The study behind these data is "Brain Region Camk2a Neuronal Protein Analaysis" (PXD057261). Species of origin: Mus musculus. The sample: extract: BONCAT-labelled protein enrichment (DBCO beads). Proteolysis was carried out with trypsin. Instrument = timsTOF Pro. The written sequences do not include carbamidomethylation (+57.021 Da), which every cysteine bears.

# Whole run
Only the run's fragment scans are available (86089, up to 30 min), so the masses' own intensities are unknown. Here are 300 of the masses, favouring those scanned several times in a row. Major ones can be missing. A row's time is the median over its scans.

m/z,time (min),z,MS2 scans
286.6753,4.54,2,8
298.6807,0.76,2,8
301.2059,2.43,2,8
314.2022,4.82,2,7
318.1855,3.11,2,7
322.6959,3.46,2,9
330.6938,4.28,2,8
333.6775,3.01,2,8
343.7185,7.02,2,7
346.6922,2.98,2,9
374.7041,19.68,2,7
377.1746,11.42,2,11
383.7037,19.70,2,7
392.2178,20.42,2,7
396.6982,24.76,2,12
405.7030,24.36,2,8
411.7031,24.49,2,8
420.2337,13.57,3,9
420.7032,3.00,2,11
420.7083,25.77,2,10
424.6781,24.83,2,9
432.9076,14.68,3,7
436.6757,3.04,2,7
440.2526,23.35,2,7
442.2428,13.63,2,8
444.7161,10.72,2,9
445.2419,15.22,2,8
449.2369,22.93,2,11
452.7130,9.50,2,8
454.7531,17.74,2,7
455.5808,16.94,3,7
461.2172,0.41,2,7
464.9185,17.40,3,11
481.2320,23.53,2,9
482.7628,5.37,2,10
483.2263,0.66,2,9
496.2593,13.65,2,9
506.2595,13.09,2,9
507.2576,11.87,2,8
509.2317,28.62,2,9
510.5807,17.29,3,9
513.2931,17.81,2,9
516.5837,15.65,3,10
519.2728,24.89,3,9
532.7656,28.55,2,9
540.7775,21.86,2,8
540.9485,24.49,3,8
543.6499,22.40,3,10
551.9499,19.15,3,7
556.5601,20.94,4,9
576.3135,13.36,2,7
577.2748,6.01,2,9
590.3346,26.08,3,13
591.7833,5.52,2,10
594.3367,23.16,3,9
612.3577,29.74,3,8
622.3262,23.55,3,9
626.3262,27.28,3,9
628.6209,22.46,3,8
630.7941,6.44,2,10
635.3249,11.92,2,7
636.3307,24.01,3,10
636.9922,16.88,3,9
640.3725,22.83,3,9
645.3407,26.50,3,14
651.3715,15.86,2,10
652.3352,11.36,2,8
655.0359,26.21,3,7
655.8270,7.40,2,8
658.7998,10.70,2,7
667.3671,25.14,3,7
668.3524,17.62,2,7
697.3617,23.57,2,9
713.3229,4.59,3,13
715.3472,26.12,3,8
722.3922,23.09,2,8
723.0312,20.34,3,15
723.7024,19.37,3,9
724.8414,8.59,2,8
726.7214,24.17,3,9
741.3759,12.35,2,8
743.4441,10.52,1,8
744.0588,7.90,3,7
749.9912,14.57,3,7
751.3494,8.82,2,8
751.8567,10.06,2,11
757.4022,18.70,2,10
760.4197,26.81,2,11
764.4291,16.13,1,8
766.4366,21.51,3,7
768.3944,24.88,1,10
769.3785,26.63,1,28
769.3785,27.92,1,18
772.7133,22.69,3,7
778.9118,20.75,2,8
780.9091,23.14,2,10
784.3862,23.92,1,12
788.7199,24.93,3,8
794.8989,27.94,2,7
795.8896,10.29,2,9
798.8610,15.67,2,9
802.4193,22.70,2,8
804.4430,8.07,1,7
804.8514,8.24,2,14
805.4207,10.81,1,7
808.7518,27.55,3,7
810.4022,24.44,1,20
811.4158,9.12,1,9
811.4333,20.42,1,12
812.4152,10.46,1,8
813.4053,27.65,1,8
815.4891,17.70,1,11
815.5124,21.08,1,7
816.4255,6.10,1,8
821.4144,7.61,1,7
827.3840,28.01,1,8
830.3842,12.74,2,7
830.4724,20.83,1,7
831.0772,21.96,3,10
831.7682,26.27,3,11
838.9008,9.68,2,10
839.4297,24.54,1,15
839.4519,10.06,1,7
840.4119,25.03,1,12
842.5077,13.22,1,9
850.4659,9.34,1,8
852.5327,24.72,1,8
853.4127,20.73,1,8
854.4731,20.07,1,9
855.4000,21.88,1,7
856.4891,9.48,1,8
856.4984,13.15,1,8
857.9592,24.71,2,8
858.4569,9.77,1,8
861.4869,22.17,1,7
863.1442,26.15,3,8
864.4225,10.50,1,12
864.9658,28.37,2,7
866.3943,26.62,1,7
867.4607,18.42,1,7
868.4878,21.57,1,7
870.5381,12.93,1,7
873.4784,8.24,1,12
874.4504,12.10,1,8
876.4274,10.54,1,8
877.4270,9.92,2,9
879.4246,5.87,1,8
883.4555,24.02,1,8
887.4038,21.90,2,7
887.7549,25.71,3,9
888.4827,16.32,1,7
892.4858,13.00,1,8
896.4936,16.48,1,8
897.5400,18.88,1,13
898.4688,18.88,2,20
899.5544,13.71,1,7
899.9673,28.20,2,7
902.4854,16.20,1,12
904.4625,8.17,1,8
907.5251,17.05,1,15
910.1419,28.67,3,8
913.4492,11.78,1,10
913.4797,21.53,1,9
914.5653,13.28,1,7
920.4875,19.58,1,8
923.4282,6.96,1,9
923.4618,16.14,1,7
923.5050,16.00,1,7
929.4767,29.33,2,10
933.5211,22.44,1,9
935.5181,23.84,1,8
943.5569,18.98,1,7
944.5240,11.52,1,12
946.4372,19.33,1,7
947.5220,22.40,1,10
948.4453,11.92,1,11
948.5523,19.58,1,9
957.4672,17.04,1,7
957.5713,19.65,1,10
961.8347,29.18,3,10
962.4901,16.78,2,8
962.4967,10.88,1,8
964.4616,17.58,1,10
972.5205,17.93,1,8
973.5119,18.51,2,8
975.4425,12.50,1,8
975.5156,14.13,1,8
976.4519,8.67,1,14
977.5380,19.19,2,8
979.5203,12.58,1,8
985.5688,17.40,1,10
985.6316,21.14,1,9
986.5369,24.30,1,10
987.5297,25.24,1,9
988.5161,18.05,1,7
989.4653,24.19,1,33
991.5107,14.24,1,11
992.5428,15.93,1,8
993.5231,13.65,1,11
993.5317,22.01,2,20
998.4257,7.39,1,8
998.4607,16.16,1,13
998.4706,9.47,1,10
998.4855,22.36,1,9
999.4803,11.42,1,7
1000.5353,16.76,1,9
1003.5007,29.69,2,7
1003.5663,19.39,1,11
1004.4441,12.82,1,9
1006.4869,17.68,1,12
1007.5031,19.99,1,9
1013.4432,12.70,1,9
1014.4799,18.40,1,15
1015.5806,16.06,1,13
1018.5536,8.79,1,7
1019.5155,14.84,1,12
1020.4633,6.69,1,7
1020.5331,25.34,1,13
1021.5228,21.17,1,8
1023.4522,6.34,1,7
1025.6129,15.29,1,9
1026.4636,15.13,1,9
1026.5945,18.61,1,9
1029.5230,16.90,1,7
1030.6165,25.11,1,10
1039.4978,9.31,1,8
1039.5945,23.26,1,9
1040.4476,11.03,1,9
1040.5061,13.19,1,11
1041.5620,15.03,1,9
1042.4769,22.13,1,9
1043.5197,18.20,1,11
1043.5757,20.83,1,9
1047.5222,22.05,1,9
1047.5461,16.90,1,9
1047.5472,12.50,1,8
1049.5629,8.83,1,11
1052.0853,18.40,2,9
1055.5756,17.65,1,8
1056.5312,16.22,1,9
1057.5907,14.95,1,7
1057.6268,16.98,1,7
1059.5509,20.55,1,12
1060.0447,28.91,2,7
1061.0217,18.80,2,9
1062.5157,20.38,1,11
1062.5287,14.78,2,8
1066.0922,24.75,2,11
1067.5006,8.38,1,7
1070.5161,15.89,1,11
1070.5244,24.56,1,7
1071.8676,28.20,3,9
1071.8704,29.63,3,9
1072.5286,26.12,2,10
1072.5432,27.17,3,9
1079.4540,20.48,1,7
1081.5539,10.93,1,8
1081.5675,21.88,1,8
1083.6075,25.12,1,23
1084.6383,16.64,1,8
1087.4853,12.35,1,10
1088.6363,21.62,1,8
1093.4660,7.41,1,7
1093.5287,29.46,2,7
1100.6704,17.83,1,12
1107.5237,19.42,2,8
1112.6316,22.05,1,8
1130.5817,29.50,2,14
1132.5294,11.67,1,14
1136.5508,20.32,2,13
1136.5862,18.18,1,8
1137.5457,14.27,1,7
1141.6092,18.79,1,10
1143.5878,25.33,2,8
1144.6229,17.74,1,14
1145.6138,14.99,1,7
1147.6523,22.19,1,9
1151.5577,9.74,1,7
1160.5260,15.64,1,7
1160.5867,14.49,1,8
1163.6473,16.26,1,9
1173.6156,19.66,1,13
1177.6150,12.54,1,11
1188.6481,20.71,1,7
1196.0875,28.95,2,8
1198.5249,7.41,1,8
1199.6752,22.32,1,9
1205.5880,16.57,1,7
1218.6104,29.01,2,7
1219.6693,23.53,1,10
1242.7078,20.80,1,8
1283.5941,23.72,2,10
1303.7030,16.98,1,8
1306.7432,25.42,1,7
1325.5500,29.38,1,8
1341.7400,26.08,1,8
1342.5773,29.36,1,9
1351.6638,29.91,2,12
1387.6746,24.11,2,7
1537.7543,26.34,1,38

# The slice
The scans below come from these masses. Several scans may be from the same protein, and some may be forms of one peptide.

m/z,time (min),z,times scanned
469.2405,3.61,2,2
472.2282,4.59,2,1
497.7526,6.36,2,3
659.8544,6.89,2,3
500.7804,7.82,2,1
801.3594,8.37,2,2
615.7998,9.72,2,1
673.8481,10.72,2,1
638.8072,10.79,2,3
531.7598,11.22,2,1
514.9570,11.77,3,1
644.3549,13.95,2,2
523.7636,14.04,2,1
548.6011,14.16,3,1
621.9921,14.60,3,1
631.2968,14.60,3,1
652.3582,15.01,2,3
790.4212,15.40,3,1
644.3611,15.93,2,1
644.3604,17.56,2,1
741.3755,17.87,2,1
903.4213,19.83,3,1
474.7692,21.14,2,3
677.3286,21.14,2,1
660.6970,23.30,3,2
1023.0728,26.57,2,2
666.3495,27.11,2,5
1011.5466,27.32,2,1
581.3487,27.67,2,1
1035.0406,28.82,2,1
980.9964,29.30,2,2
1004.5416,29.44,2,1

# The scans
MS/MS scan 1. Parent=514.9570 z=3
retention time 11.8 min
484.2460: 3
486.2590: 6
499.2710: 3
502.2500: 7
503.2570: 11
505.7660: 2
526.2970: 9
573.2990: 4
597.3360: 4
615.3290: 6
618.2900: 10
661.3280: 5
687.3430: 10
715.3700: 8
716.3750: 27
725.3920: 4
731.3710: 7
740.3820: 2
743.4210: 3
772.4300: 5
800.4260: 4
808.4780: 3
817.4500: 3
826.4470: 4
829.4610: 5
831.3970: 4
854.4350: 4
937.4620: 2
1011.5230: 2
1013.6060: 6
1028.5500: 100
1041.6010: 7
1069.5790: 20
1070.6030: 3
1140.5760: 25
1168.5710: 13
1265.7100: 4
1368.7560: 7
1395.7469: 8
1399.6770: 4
Peak annotations:
502.25 y4
615.33 y5
743.42 y6
486.26 b4
573.30 b5
687.34 b6
800.43 b7
1041.60 b9
484.25 y4-H2O
597.34 y5-H2O
1368.76 y12-H2O
772.43 a7
1013.61 a9
Top hit: RLTDSNLKIPEEK (99%)
From: PHD finger protein 3 (Phf3, B2RQG2)

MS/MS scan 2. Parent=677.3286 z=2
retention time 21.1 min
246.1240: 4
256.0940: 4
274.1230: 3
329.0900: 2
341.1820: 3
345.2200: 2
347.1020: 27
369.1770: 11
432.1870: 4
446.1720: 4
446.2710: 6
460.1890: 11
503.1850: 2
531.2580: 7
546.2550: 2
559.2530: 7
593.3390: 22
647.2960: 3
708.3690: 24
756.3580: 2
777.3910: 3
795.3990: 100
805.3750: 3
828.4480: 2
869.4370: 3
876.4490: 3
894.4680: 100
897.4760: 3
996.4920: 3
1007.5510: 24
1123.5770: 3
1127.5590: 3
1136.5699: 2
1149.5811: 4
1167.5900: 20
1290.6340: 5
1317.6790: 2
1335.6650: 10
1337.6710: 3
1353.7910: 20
Peak annotations:
345.22 y3
446.27 y4
593.34 y5
708.37 y6
795.40 y7
894.47 y8
1007.55 y9
1167.59 y10
347.10 b3
460.19 b4
559.25 b5
777.39 y7-H2O
876.45 y8-H2O
1149.58 y10-H2O
329.09 b3-H2O
531.26 a5
274.12 internal CI
Top hit: GECIVSDFTIGR (99%)
From: Nuclear pore complex protein Nup98-Nup96 (Nup98, Q6PFD9)

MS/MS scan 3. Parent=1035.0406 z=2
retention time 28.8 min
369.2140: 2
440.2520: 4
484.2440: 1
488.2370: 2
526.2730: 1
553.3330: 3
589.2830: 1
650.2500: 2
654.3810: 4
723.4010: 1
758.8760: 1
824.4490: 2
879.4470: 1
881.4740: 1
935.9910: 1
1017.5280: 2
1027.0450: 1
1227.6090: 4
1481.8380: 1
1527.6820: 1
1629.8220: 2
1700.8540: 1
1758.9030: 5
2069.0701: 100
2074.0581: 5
Peak annotations:
1227.61 y10
758.88 y13²⁺
1629.82 y14
1700.85 y15
879.45 y16²⁺
935.99 y17²⁺
369.21 b4
440.25 b5
553.33 b6
654.38 b7
723.40 b8-H2O
824.45 b9-H2O
2069.07 prec
Top hit: [+27.9949]-GLLGALTSTPYSPTQHLER (35%)
From: CYFIP-related Rac1 interactor B (Cyrib, Q921M7), if the peptide is right

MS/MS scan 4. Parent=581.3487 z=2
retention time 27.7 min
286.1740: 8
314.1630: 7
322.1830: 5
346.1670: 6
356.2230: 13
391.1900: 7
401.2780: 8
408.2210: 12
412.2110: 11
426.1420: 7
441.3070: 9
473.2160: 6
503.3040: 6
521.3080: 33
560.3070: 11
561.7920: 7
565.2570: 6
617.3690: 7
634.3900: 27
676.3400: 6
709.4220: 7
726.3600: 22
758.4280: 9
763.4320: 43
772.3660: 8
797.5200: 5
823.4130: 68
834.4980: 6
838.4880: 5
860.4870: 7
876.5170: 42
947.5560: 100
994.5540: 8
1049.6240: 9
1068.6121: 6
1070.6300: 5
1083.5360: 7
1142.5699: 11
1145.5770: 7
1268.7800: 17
Peak annotations:
408.22 y3
521.31 y4
634.39 y5
763.43 y6
876.52 y7
947.56 y8
286.17 b3
391.19 y3-NH3
617.37 y5-NH3
Top hit: TLALEIINFK (99%)
From: Poly [ADP-ribose] polymerase tankyrase-1 (Tnks, Q6PFX9)

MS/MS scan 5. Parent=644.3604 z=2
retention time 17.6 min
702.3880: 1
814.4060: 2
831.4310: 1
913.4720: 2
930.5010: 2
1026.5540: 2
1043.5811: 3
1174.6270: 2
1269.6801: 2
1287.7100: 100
Peak annotations:
702.39 y5
831.43 y6
930.50 y7
1043.58 y8
1174.63 y9
814.41 y6-NH3
913.47 y7-NH3
1026.55 y8-NH3
1287.71 prec
Top hit: LMLVEEELRR (90%)
From: Ras/Rap GTPase-activating protein SynGAP (Syngap1, F6SEU4)

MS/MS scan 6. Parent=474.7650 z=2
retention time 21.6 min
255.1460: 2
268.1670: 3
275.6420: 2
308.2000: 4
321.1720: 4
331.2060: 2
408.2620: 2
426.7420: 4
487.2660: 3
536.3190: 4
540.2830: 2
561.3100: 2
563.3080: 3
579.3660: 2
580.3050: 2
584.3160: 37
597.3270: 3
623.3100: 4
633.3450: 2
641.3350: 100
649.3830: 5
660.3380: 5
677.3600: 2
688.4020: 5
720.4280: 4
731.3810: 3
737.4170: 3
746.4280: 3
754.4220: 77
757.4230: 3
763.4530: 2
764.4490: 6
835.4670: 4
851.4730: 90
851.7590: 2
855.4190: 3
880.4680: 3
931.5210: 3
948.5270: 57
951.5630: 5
Peak annotations:
487.27 y4
584.32 y5
641.34 y6
321.17 y6²⁺
754.42 y7
851.47 y8
308.20 b3
677.36 b7
255.15 y2-NH3
660.34 b7-NH3
948.53 prec
268.17 internal PLG
580.31 internal PLGPTN
Top hit: PPLGPTNPR (99%)
From: Ras/Rap GTPase-activating protein SynGAP (Syngap1, F6SEU4)

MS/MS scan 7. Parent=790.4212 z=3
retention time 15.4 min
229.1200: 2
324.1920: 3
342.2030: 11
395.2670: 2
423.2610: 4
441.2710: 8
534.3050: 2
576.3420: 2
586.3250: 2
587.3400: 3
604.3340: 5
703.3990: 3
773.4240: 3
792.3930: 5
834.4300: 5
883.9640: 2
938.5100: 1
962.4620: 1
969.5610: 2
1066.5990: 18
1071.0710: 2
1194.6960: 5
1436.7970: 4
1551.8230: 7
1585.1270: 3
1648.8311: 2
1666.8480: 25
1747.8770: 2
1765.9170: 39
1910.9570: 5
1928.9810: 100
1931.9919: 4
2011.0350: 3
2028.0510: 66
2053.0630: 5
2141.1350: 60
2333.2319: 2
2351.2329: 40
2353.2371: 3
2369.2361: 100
Peak annotations:
773.42 y7
1066.60 y10
1194.70 y11
1436.80 y13
1551.82 y14
1666.85 y15
1765.92 y16
1928.98 y17
2028.05 y18
2141.14 y19
1071.07 y19²⁺
229.12 b2
342.20 b3
441.27 b4
604.33 b5
703.40 b6
1648.83 y15-H2O
1910.96 y17-H2O
2011.04 y18-NH3
324.19 b3-H2O
423.26 b4-H2O
586.33 b5-H2O
576.34 a5
2369.24 prec
Top hit: EVIVYVDDNQKPPVGEGLNRK (99%)
From: Nuclear pore complex protein Nup98-Nup96 (Nup98, Q6PFD9)

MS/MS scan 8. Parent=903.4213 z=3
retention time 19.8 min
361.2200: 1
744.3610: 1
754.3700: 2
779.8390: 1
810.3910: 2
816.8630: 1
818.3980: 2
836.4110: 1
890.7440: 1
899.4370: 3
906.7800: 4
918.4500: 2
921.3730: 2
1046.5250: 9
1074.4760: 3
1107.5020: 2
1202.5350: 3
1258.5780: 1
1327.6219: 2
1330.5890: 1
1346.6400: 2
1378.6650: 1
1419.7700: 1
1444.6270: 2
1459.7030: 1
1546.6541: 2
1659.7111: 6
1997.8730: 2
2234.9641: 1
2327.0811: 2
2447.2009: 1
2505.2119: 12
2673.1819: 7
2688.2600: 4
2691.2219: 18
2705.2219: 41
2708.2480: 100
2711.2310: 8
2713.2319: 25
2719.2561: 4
Peak annotations:
361.22 y3
1074.48 y10
1202.54 y11
1330.59 y12
1444.63 y13
779.84 y14²⁺
1107.50 y20²⁺
2327.08 y21
1378.67 b12
2234.96 b20
1258.58 b23-H2O²⁺
2708.25 prec
Top hit: FSFLSKPVDENNQQD[-18.0106]GEDDSLVSR (10%); else FSFLSKPVDENNQQDGEDD[-18.0106]SLVSR (10%); else FSFLSKPVDENNQQDGED[-18.0106]DSLVSR (10%); else FSFLSKPVDENNQQDGEDDS[-18.0106]LVSR (5%)
Localization is not certain.
From: Nuclear pore complex protein Nup98-Nup96 (Nup98, Q6PFD9), if the peptide is right

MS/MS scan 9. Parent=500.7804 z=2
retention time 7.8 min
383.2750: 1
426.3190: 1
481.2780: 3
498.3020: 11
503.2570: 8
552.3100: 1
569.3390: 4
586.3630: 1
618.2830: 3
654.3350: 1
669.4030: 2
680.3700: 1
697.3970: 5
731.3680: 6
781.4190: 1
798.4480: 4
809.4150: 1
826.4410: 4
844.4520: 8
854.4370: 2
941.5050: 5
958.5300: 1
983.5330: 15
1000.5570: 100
Peak annotations:
503.26 y4
618.28 y5
731.37 y6
844.45 y7
383.28 b3
498.30 b4
569.34 b5
697.40 b6
826.44 b7
481.28 b4-NH3
552.31 b5-NH3
680.37 b6-NH3
809.42 b7-NH3
669.40 a6
798.45 a7
1000.56 prec
Top hit: RLLDAQER (99%)
From: Ras/Rap GTPase-activating protein SynGAP (Syngap1, F6SEU4)

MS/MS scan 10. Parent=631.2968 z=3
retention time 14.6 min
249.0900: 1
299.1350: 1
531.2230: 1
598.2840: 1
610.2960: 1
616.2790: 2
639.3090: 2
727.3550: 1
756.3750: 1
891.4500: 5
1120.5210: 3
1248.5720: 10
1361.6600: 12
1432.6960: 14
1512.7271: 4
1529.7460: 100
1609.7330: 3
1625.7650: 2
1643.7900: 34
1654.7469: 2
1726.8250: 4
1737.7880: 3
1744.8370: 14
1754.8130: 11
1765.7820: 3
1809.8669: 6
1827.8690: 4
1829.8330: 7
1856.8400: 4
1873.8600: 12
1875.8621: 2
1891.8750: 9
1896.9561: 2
Peak annotations:
891.45 y6
1120.52 y8
1248.57 y9
1361.66 y10
1432.70 y11
1529.75 y12
1643.79 y13
1744.84 y14
249.09 b2
531.22 b5
727.36 y5-NH3
616.28 y9-NH3²⁺
1512.73 y12-NH3
756.38 y12-H2O²⁺
1726.83 y14-H2O
299.14 b3-CH4SO
1891.88 prec
639.31 internal PAIQND
Top hit: M[+15.9949]TNPAIQNDFSYYRR (99%)
From: CYFIP-related Rac1 interactor B (Cyrib, Q921M7)

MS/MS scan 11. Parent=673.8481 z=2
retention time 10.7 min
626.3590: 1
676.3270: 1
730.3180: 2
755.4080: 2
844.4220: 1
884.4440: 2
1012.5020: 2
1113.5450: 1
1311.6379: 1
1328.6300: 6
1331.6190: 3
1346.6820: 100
Peak annotations:
626.36 b5
755.41 b6
884.44 b7
1012.50 b8
1113.55 b9
1346.68 prec
Top hit: [+27.9949]-RLLSQEEQTSK (25%); else RLLS[+27.9949]QEEQTSK (5%)
Localization is not certain.
From: Ras/Rap GTPase-activating protein SynGAP (Syngap1, F6SEU4), if the peptide is right

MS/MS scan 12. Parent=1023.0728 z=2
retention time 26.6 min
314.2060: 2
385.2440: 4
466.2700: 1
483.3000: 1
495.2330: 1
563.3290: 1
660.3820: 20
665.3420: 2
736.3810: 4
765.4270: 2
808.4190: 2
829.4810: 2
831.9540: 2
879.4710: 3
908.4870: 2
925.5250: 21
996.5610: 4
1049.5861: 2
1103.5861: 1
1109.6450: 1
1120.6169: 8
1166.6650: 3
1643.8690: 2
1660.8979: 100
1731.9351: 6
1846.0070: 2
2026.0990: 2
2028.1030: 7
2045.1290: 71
Peak annotations:
563.33 y5
660.38 y6
925.53 y9
996.56 y10
1109.65 y11
1166.67 y12
1660.90 y16
1731.94 y17
314.21 b3
385.24 b4
765.43 b7
879.47 b8
1049.59 b10
1120.62 b11
1643.87 y16-NH3
1103.59 b11-NH3
2045.13 prec
495.23 internal PPWN
665.34 internal PPWNGL
Top hit: VTLAPPWNGLAPPAPPPPPR (99%)
From: Ras/Rap GTPase-activating protein SynGAP (Syngap1, F6SEU4)

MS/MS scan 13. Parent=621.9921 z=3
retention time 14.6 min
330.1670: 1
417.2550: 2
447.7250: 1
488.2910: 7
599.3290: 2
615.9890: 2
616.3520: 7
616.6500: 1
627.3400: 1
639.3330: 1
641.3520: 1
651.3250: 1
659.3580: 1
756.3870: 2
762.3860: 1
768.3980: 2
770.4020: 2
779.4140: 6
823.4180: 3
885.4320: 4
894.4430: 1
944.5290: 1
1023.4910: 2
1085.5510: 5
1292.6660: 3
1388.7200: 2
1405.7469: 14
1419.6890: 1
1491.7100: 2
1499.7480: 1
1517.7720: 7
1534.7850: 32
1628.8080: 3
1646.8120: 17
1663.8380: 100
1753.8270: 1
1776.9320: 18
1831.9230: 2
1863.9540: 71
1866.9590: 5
Peak annotations:
417.26 y3
488.29 y4
616.35 y5
779.41 y6
894.44 y7
447.73 y7²⁺
1023.49 y8
1292.67 y10
1405.75 y11
1534.79 y12
1663.84 y13
1776.93 y14
330.17 b3
1085.55 b9
599.33 y5-NH3
762.39 y6-NH3
1388.72 y11-NH3
1517.77 y12-NH3
1646.81 y13-NH3
823.42 y13-H2O²⁺
615.99 prec-H2O³⁺
1863.95 prec
Top hit: SLEELRLEDYQANRK (99%)
From: Nuclear pore complex protein Nup98-Nup96 (Nup98, Q6PFD9)

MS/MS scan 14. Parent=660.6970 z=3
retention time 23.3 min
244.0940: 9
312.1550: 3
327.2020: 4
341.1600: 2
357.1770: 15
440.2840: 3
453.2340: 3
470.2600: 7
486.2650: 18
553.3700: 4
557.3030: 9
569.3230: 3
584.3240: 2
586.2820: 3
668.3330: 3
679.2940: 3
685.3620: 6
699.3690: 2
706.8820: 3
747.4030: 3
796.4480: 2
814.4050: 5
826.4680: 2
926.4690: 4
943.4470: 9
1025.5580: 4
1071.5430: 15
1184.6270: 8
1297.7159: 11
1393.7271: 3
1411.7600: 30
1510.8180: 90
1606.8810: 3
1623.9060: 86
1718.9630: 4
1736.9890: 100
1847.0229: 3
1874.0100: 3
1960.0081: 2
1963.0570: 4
Peak annotations:
486.27 y4
557.30 y5
685.36 y6
814.41 y7
943.45 y8
1071.54 y9
1184.63 y10
1297.72 y11
1411.76 y12
1510.82 y13
1623.91 y14
1736.99 y15
244.09 b2
357.18 b3
470.26 b4
569.32 b5
796.45 b7
668.33 y6-NH3
747.40 y13-NH3²⁺
1606.88 y14-NH3
1847.02 y16-H2O
453.23 b4-NH3
327.20 internal IVN
440.28 internal LIVN
Top hit: DQLIVNLLKEEQAPQNK (99%)
From: L-lactate dehydrogenase A chain (Ldha, P06151)

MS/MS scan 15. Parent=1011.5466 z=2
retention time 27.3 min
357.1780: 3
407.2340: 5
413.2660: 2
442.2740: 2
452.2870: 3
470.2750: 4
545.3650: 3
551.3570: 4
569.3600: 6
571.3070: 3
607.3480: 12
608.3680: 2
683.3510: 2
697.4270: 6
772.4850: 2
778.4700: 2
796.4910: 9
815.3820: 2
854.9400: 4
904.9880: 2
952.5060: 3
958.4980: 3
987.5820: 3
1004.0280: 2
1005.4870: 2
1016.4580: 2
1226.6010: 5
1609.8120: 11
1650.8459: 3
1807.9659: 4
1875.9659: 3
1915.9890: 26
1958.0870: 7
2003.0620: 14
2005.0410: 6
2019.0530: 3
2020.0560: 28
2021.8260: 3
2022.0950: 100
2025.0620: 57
Peak annotations:
407.23 y3
607.35 y5
1226.60 y11
1609.81 y16
854.94 y17²⁺
1807.97 y18
569.36 b6
697.43 b8
796.49 b9
1875.97 b19
452.29 b5-H2O
551.36 b6-H2O
608.37 b7-H2O
778.47 b9-H2O
Top hit: ITVVGVGAVGM[+15.9949]ACAISILM[+15.9949]K (90%)
From: L-lactate dehydrogenase A chain (Ldha, P06151)

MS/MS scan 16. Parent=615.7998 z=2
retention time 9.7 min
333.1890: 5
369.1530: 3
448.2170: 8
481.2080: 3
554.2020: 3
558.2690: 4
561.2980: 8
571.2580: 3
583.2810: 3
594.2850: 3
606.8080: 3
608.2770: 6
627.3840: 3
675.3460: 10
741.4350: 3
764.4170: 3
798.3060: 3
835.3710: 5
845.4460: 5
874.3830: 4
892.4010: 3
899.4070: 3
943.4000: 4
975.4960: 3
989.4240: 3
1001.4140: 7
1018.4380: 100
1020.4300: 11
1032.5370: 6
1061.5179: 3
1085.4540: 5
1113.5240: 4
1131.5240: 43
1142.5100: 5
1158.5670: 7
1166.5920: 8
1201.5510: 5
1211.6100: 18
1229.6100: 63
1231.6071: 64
Peak annotations:
333.19 y3
448.22 y4
561.30 y5
675.35 y6
835.37 y7
892.40 y8
481.21 y9²⁺
1018.44 y10
1131.52 y11
874.38 y8-H2O
943.40 y9-H2O
1001.41 y10-NH3
1113.52 y11-H2O
Top hit: VIGS[-18.0106]GCNLDSAR (85%)
From: L-lactate dehydrogenase A chain (Ldha, P06151) (or a close relative)

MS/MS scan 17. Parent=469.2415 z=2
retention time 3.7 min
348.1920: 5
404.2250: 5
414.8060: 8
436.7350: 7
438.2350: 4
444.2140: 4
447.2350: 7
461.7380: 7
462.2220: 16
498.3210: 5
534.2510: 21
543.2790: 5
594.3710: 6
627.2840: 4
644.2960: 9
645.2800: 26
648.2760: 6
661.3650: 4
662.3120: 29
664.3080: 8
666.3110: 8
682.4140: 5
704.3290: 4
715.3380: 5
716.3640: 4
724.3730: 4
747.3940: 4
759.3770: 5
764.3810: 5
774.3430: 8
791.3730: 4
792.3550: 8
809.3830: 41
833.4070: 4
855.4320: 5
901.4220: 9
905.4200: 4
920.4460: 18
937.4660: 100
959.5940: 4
Peak annotations:
348.19 y3
534.25 y5
662.31 y6
809.38 y7
404.23 b3
704.33 b6
791.37 b7
644.30 y6-H2O
645.28 y6-NH3
792.36 y7-NH3
774.34 b7-NH3
Top hit: KFQGENSK (99%)
From: Coiled-coil domain-containing protein 124 (Ccdc124, Q9D8X2)

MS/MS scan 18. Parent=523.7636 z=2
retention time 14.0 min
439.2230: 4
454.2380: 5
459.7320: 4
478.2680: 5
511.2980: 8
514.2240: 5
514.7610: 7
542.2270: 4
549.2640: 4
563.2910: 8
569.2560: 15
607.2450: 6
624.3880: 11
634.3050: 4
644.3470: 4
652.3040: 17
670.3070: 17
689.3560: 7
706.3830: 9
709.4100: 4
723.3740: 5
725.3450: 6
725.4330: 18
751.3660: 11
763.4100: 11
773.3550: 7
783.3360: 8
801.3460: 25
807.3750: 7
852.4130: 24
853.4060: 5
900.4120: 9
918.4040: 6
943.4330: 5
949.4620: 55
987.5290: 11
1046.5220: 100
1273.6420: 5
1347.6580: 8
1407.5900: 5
Peak annotations:
478.27 y4
751.37 y7
852.41 y8
949.46 y9
569.26 b6
670.31 b7
801.35 b8
900.41 b9
783.34 b8-H2O
773.36 a8
514.76 prec-H2O²⁺
1046.52 prec
Top hit: PPTGTDTMVK (99%)
From: Nuclear pore complex protein Nup98-Nup96 (Nup98, Q6PFD9)

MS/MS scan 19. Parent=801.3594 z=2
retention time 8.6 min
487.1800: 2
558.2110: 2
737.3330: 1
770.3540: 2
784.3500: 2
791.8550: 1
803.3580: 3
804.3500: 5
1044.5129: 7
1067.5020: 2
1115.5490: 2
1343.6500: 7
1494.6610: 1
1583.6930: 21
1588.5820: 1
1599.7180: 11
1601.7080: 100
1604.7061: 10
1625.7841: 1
Peak annotations:
1044.51 y10
1115.55 y11
487.18 b4
558.21 b5
Top hit: NQDEAPQSGM[+15.9949]NGLPK (60%)
From: Sarcoplasmic/endoplasmic reticulum calcium ATPase regulator ARLN (Arln, Q99M08), if the peptide is right

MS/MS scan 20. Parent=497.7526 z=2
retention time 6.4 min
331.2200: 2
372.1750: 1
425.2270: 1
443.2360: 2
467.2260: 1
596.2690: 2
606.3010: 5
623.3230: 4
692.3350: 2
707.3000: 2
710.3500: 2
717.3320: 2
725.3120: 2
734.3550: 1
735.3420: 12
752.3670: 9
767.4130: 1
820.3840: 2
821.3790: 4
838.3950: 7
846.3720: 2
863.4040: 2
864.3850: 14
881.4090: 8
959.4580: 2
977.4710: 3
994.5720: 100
Peak annotations:
331.22 y2
623.32 y4
752.37 y5
881.41 y6
372.18 b3
820.38 b6
443.24 y3-NH3
606.30 y4-NH3
734.36 y5-H2O
735.34 y5-NH3
863.40 y6-H2O
864.39 y6-NH3
Top hit: LEEYERR (99%)
From: Ras/Rap GTPase-activating protein SynGAP (Syngap1, F6SEU4)

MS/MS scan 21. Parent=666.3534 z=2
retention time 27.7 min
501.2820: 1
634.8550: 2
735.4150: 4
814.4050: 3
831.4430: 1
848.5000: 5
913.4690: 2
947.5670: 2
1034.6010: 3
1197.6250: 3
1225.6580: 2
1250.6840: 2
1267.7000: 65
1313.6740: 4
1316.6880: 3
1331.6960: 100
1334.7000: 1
Peak annotations:
831.44 y6
501.28 b4
814.41 y6-NH3
913.47 y7-NH3
1331.70 prec
Top hit: [+27.9949]-LM[+15.9949]LVEEELRR (40%)
From: Ras/Rap GTPase-activating protein SynGAP (Syngap1, F6SEU4), if the peptide is right

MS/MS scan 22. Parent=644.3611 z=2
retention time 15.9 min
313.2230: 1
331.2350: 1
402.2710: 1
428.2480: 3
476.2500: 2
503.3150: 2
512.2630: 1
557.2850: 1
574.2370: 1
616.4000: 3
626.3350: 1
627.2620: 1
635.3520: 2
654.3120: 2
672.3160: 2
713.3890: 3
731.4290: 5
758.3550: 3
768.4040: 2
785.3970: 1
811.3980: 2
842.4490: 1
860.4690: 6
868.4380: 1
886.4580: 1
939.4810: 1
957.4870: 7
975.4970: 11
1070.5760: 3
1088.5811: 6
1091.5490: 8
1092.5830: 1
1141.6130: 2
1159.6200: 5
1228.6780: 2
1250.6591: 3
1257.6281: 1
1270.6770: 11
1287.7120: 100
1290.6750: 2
Peak annotations:
331.24 y3
402.27 y4
503.32 y5
616.40 y6
731.43 y7
860.47 y8
975.50 y9
1088.58 y10
1159.62 y11
313.22 b3
428.25 b4
557.29 b5
672.32 b6
785.40 b7
886.46 b8
957.49 b9
1070.58 b10
1141.61 b11
842.45 y8-H2O
654.31 b6-H2O
868.44 b8-H2O
939.48 b9-H2O
635.35 prec-H2O²⁺
1287.71 prec
Top hit: KAIDEDLTALAK (99%)
From: non-specific serine/threonine protein kinase (Tnik, B2RQ80)

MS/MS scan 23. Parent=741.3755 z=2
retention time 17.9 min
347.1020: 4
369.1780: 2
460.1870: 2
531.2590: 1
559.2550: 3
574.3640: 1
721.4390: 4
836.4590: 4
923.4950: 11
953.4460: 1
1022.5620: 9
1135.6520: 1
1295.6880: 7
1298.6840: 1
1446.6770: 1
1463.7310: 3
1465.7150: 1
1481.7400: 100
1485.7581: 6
Relative to scan 2, this peptide measures about 128.09 Da heavier. The peaks in common include that scan's b3, b4 and b5. Moved by the same mass: that scan's y4 to 574.36 (y5 here), y5 to 721.44 (y6 here), y6 to 836.46 (y7 here), y7 to 923.50 (y8 here), y8 to 1022.56 (y9 here).
Peak annotations:
574.36 y5
721.44 y6
836.46 y7
923.50 y8
1022.56 y9
1135.65 y10
1295.69 y11
347.10 b3
460.19 b4
559.26 b5
531.26 a5
1481.74 prec
Top hit: GECIVSDFTIGRK (99%)
From: Nuclear pore complex protein Nup98-Nup96 (Nup98, Q6PFD9)

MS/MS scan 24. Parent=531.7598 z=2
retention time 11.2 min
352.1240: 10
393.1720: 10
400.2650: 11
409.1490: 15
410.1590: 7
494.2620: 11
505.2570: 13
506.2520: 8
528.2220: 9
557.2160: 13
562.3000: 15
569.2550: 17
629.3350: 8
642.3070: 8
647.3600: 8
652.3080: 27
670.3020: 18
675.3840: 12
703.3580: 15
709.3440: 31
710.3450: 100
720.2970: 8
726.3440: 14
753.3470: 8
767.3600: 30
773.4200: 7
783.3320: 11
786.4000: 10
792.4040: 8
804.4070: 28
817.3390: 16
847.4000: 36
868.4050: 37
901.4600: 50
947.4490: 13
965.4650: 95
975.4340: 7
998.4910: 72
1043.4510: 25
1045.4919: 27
Relative to scan 18, the neutral mass is about 15.99 Da heavier. Shared peaks include scan 18's b6 and b7. Moved by the same mass: scan 18's b8 to 817.34, y4 to 494.26, y7 to 767.36, y8 to 868.41, y9 to 965.47.
Peak annotations:
494.26 y4
710.35 y6
767.36 y7
868.41 y8
965.47 y9
569.26 b6
670.30 b7
817.34 b8
703.36 y7-CH4SO
804.41 y8-CH4SO
901.46 y9-CH4SO
947.45 y9-H2O
642.31 a7
Top hit: PPTGTDTM[+15.9949]VK (99%)
From: Nuclear pore complex protein Nup98-Nup96 (Nup98, Q6PFD9)

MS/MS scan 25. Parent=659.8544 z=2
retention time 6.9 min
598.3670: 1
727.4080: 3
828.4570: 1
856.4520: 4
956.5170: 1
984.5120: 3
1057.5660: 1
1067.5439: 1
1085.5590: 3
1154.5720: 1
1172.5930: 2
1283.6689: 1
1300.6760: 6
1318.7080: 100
Peak annotations:
598.37 b5
727.41 b6
856.45 b7
984.51 b8
1085.56 b9
1172.59 b10
1067.54 b9-H2O
1154.57 b10-H2O
828.46 a7
956.52 a8
1057.57 a9
Top hit: RLLSQEEQTSK (90%)
From: Ras/Rap GTPase-activating protein SynGAP (Syngap1, F6SEU4)

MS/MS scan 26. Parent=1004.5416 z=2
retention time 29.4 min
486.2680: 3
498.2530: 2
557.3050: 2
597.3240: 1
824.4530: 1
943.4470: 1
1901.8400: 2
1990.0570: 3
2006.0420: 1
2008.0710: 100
Peak annotations:
486.27 y4
557.31 y5
943.45 y8
498.25 b4
597.32 b5
824.45 b7
2008.07 prec
Top hit: [+27.9949]-DQLIVNLLKEEQAPQNK (35%)
From: L-lactate dehydrogenase A chain (Ldha, P06151), if the peptide is right

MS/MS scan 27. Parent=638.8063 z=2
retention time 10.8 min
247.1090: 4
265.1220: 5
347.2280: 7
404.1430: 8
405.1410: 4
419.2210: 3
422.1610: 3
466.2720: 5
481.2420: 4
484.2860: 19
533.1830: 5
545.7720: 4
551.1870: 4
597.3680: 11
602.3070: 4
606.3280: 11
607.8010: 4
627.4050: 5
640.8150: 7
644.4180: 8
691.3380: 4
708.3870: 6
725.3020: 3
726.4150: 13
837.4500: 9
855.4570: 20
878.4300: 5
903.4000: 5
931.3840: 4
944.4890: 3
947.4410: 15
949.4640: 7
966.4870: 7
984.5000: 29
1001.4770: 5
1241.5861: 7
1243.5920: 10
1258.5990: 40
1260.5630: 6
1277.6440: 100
Peak annotations:
347.23 y3
484.29 y4
597.37 y5
726.42 y6
855.46 y7
984.50 y8
422.16 b3
466.27 y4-H2O
837.45 y7-H2O
419.22 y7-H2O²⁺
966.49 y8-H2O
404.14 b3-H2O
533.18 b4-H2O
265.12 a2
Top hit: EYEEEIHSLK (99%)
From: Ras/Rap GTPase-activating protein SynGAP (Syngap1, F6SEU4)

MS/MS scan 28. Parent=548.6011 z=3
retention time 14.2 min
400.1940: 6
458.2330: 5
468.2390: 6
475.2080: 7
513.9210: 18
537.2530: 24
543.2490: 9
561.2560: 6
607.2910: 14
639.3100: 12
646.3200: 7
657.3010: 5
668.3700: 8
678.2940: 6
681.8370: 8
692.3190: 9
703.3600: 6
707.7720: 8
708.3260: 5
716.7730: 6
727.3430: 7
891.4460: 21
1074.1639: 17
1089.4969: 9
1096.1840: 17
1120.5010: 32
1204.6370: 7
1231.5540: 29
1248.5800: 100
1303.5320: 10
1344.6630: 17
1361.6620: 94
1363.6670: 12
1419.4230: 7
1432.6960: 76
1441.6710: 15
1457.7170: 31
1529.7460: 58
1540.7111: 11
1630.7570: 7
Against scan 10, the neutral mass is about 248.09 Da lighter. The peaks in common include scan 10's y6, y8, y9, y10, y11 and y12.
Peak annotations:
891.45 y6
1120.50 y8
1248.58 y9
1361.66 y10
1432.70 y11
1529.75 y12
727.34 y5-NH3
1231.55 y9-NH3
639.31 internal PAIQND
Top hit: NPAIQNDFSYYRR (98%)
From: CYFIP-related Rac1 interactor B (Cyrib, Q921M7) (or a close relative)

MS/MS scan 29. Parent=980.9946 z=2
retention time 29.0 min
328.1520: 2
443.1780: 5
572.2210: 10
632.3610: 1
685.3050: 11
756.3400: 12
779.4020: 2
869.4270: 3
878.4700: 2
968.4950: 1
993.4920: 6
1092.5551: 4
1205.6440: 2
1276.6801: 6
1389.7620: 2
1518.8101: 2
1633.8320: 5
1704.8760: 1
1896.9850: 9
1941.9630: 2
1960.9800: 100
Peak annotations:
632.36 y5
779.40 y6
878.47 y7
993.49 y8
1092.56 y9
1205.64 y10
1276.68 y11
1389.76 y12
1518.81 y13
1633.83 y14
1704.88 y15
328.15 b3
443.18 b4
572.22 b5
685.31 b6
756.34 b7
869.43 b8
968.50 b9
1960.98 prec
Top hit: [+27.9949]-DLADELALVDVM[+15.9949]EDKLK (90%)
From: L-lactate dehydrogenase A chain (Ldha, P06151)

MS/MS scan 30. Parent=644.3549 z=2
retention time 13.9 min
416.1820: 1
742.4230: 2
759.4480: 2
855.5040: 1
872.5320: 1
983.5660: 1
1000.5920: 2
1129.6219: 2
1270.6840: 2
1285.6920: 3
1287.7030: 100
Peak annotations:
759.45 y6
872.53 y7
1000.59 y8
416.18 b4
742.42 y6-NH3
855.50 y7-NH3
983.57 y8-NH3
1287.70 prec
Top hit: SAEQIVESIRR (90%)
From: Protein SCO2 homolog, mitochondrial (Sco2, Q8VCL2)

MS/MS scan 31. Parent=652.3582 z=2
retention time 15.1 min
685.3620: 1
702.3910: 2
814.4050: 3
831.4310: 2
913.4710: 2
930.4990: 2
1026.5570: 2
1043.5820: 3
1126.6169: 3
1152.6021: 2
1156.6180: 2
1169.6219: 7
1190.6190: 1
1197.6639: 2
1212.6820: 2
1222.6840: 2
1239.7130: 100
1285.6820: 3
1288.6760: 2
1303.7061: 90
Compared with scan 5, this peptide measures about 16.00 Da heavier. The peaks in common include scan 5's y5, y6, y7 and y8. Shifted by that mass: scan 5's y9 to 1190.62.
Peak annotations:
702.39 y5
831.43 y6
930.50 y7
1043.58 y8
1190.62 y9
685.36 y5-NH3
814.41 y6-NH3
913.47 y7-NH3
1026.56 y8-NH3
1126.62 y9-CH4SO
1303.71 prec
Top hit: LM[+15.9949]LVEEELRR (90%)
From: Ras/Rap GTPase-activating protein SynGAP (Syngap1, F6SEU4)

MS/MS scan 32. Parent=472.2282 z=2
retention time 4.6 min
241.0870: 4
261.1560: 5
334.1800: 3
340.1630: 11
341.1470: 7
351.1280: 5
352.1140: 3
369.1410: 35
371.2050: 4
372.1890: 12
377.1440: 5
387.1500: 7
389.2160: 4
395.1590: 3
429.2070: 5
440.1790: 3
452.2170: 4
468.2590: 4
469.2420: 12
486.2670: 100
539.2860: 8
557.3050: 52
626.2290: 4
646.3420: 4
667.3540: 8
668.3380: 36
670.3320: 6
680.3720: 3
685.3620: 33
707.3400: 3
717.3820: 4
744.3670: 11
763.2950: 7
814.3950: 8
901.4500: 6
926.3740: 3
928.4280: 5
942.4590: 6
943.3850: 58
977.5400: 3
Relative to scan 14, this peptide measures about 1036.63 Da lighter. Shared peaks include scan 14's y4, y5 and y6.
Peak annotations:
261.16 y2
389.22 y3
486.27 y4
557.31 y5
685.36 y6
387.15 b3
371.21 y3-H2O
372.19 y3-NH3
468.26 y4-H2O
469.24 y4-NH3
668.34 y6-NH3
369.14 b3-H2O
440.18 b4-H2O
340.16 internal PQN
Top hit: EEQAPQNK (99%)
From: L-lactate dehydrogenase A chain (Ldha, P06151)

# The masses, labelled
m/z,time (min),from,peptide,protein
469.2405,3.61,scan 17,KFQGENSK,Ccdc124
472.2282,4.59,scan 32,EEQAPQNK,Ldha
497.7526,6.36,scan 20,LEEYERR,Syngap1
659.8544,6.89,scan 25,RLLSQEEQTSK,Syngap1
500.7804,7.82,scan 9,RLLDAQER,Syngap1
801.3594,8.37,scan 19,NQDEAPQSGM[+15.9949]NGLPK (uncertain),"Arln, if the peptide is right"
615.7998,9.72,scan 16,VIGS[-18.0106]GCNLDSAR,Ldha (or a close relative)
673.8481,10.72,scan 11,[+27.9949]-RLLSQEEQTSK (only a guess),"Syngap1, if the peptide is right"
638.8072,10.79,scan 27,EYEEEIHSLK,Syngap1
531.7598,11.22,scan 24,PPTGTDTM[+15.9949]VK,Nup98
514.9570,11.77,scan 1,RLTDSNLKIPEEK,Phf3
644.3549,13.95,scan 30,SAEQIVESIRR,Sco2
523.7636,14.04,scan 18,PPTGTDTMVK,Nup98
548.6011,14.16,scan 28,NPAIQNDFSYYRR,Cyrib (or a close relative)
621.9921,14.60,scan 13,SLEELRLEDYQANRK,Nup98
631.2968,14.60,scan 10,M[+15.9949]TNPAIQNDFSYYRR,Cyrib
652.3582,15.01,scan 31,LM[+15.9949]LVEEELRR,Syngap1
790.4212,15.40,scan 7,EVIVYVDDNQKPPVGEGLNRK,Nup98
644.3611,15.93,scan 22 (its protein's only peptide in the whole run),KAIDEDLTALAK,Tnik (rests on one peptide)
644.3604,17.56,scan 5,LMLVEEELRR,Syngap1
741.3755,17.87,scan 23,GECIVSDFTIGRK,Nup98
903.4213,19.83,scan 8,FSFLSKPVDENNQQD[-18.0106]GEDDSLVSR (only a guess),"Nup98, if the peptide is right"
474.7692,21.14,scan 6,PPLGPTNPR,Syngap1
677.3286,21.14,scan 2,GECIVSDFTIGR,Nup98
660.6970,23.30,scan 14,DQLIVNLLKEEQAPQNK,Ldha
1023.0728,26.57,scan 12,VTLAPPWNGLAPPAPPPPPR,Syngap1
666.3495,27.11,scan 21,[+27.9949]-LM[+15.9949]LVEEELRR (only a guess),"Syngap1, if the peptide is right"
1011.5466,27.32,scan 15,ITVVGVGAVGM[+15.9949]ACAISILM[+15.9949]K,Ldha
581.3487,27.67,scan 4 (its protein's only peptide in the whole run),TLALEIINFK,Tnks (rests on one peptide)
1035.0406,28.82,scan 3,[+27.9949]-GLLGALTSTPYSPTQHLER (only a guess),"Cyrib, if the peptide is right"
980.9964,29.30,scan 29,[+27.9949]-DLADELALVDVM[+15.9949]EDKLK,Ldha
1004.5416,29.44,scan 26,[+27.9949]-DQLIVNLLKEEQAPQNK (only a guess),"Ldha, if the peptide is right"

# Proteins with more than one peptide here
- Scans 2, 7, 13, 18, 23 and 24: 5 peptides of Nuclear pore complex protein Nup98-Nup96 (Nup98, Q6PFD9). These scans cover residues 166-175, 199-213, 758-770 and 798-818 of its 1816 residues. Scan 8 may belong here too.
- Scans 5, 6, 9, 12, 20, 25, 27 and 31: 7 peptides of Ras/Rap GTPase-activating protein SynGAP (Syngap1, F6SEU4). These scans cover residues 1194-1203, 1213-1229, 1263-1272, 1287-1294 and 1297-1325 of its 1340 residues. Scans 11 and 21 may belong here too.
- Scans 10 and 28: 2 peptides of CYFIP-related Rac1 interactor B (Cyrib, Q921M7). These scans cover residues 147-161 of its 324 residues. 1 of the peptides could also come from a close relative. Scan 3 may belong here too.
- Scans 14, 15, 16, 29 and 32: 5 peptides of L-lactate dehydrogenase A chain (Ldha, P06151). These scans cover residues 6-59 and 158-169 of its 332 residues. 1 of the peptides could also come from a close relative. Scan 26 may belong here too.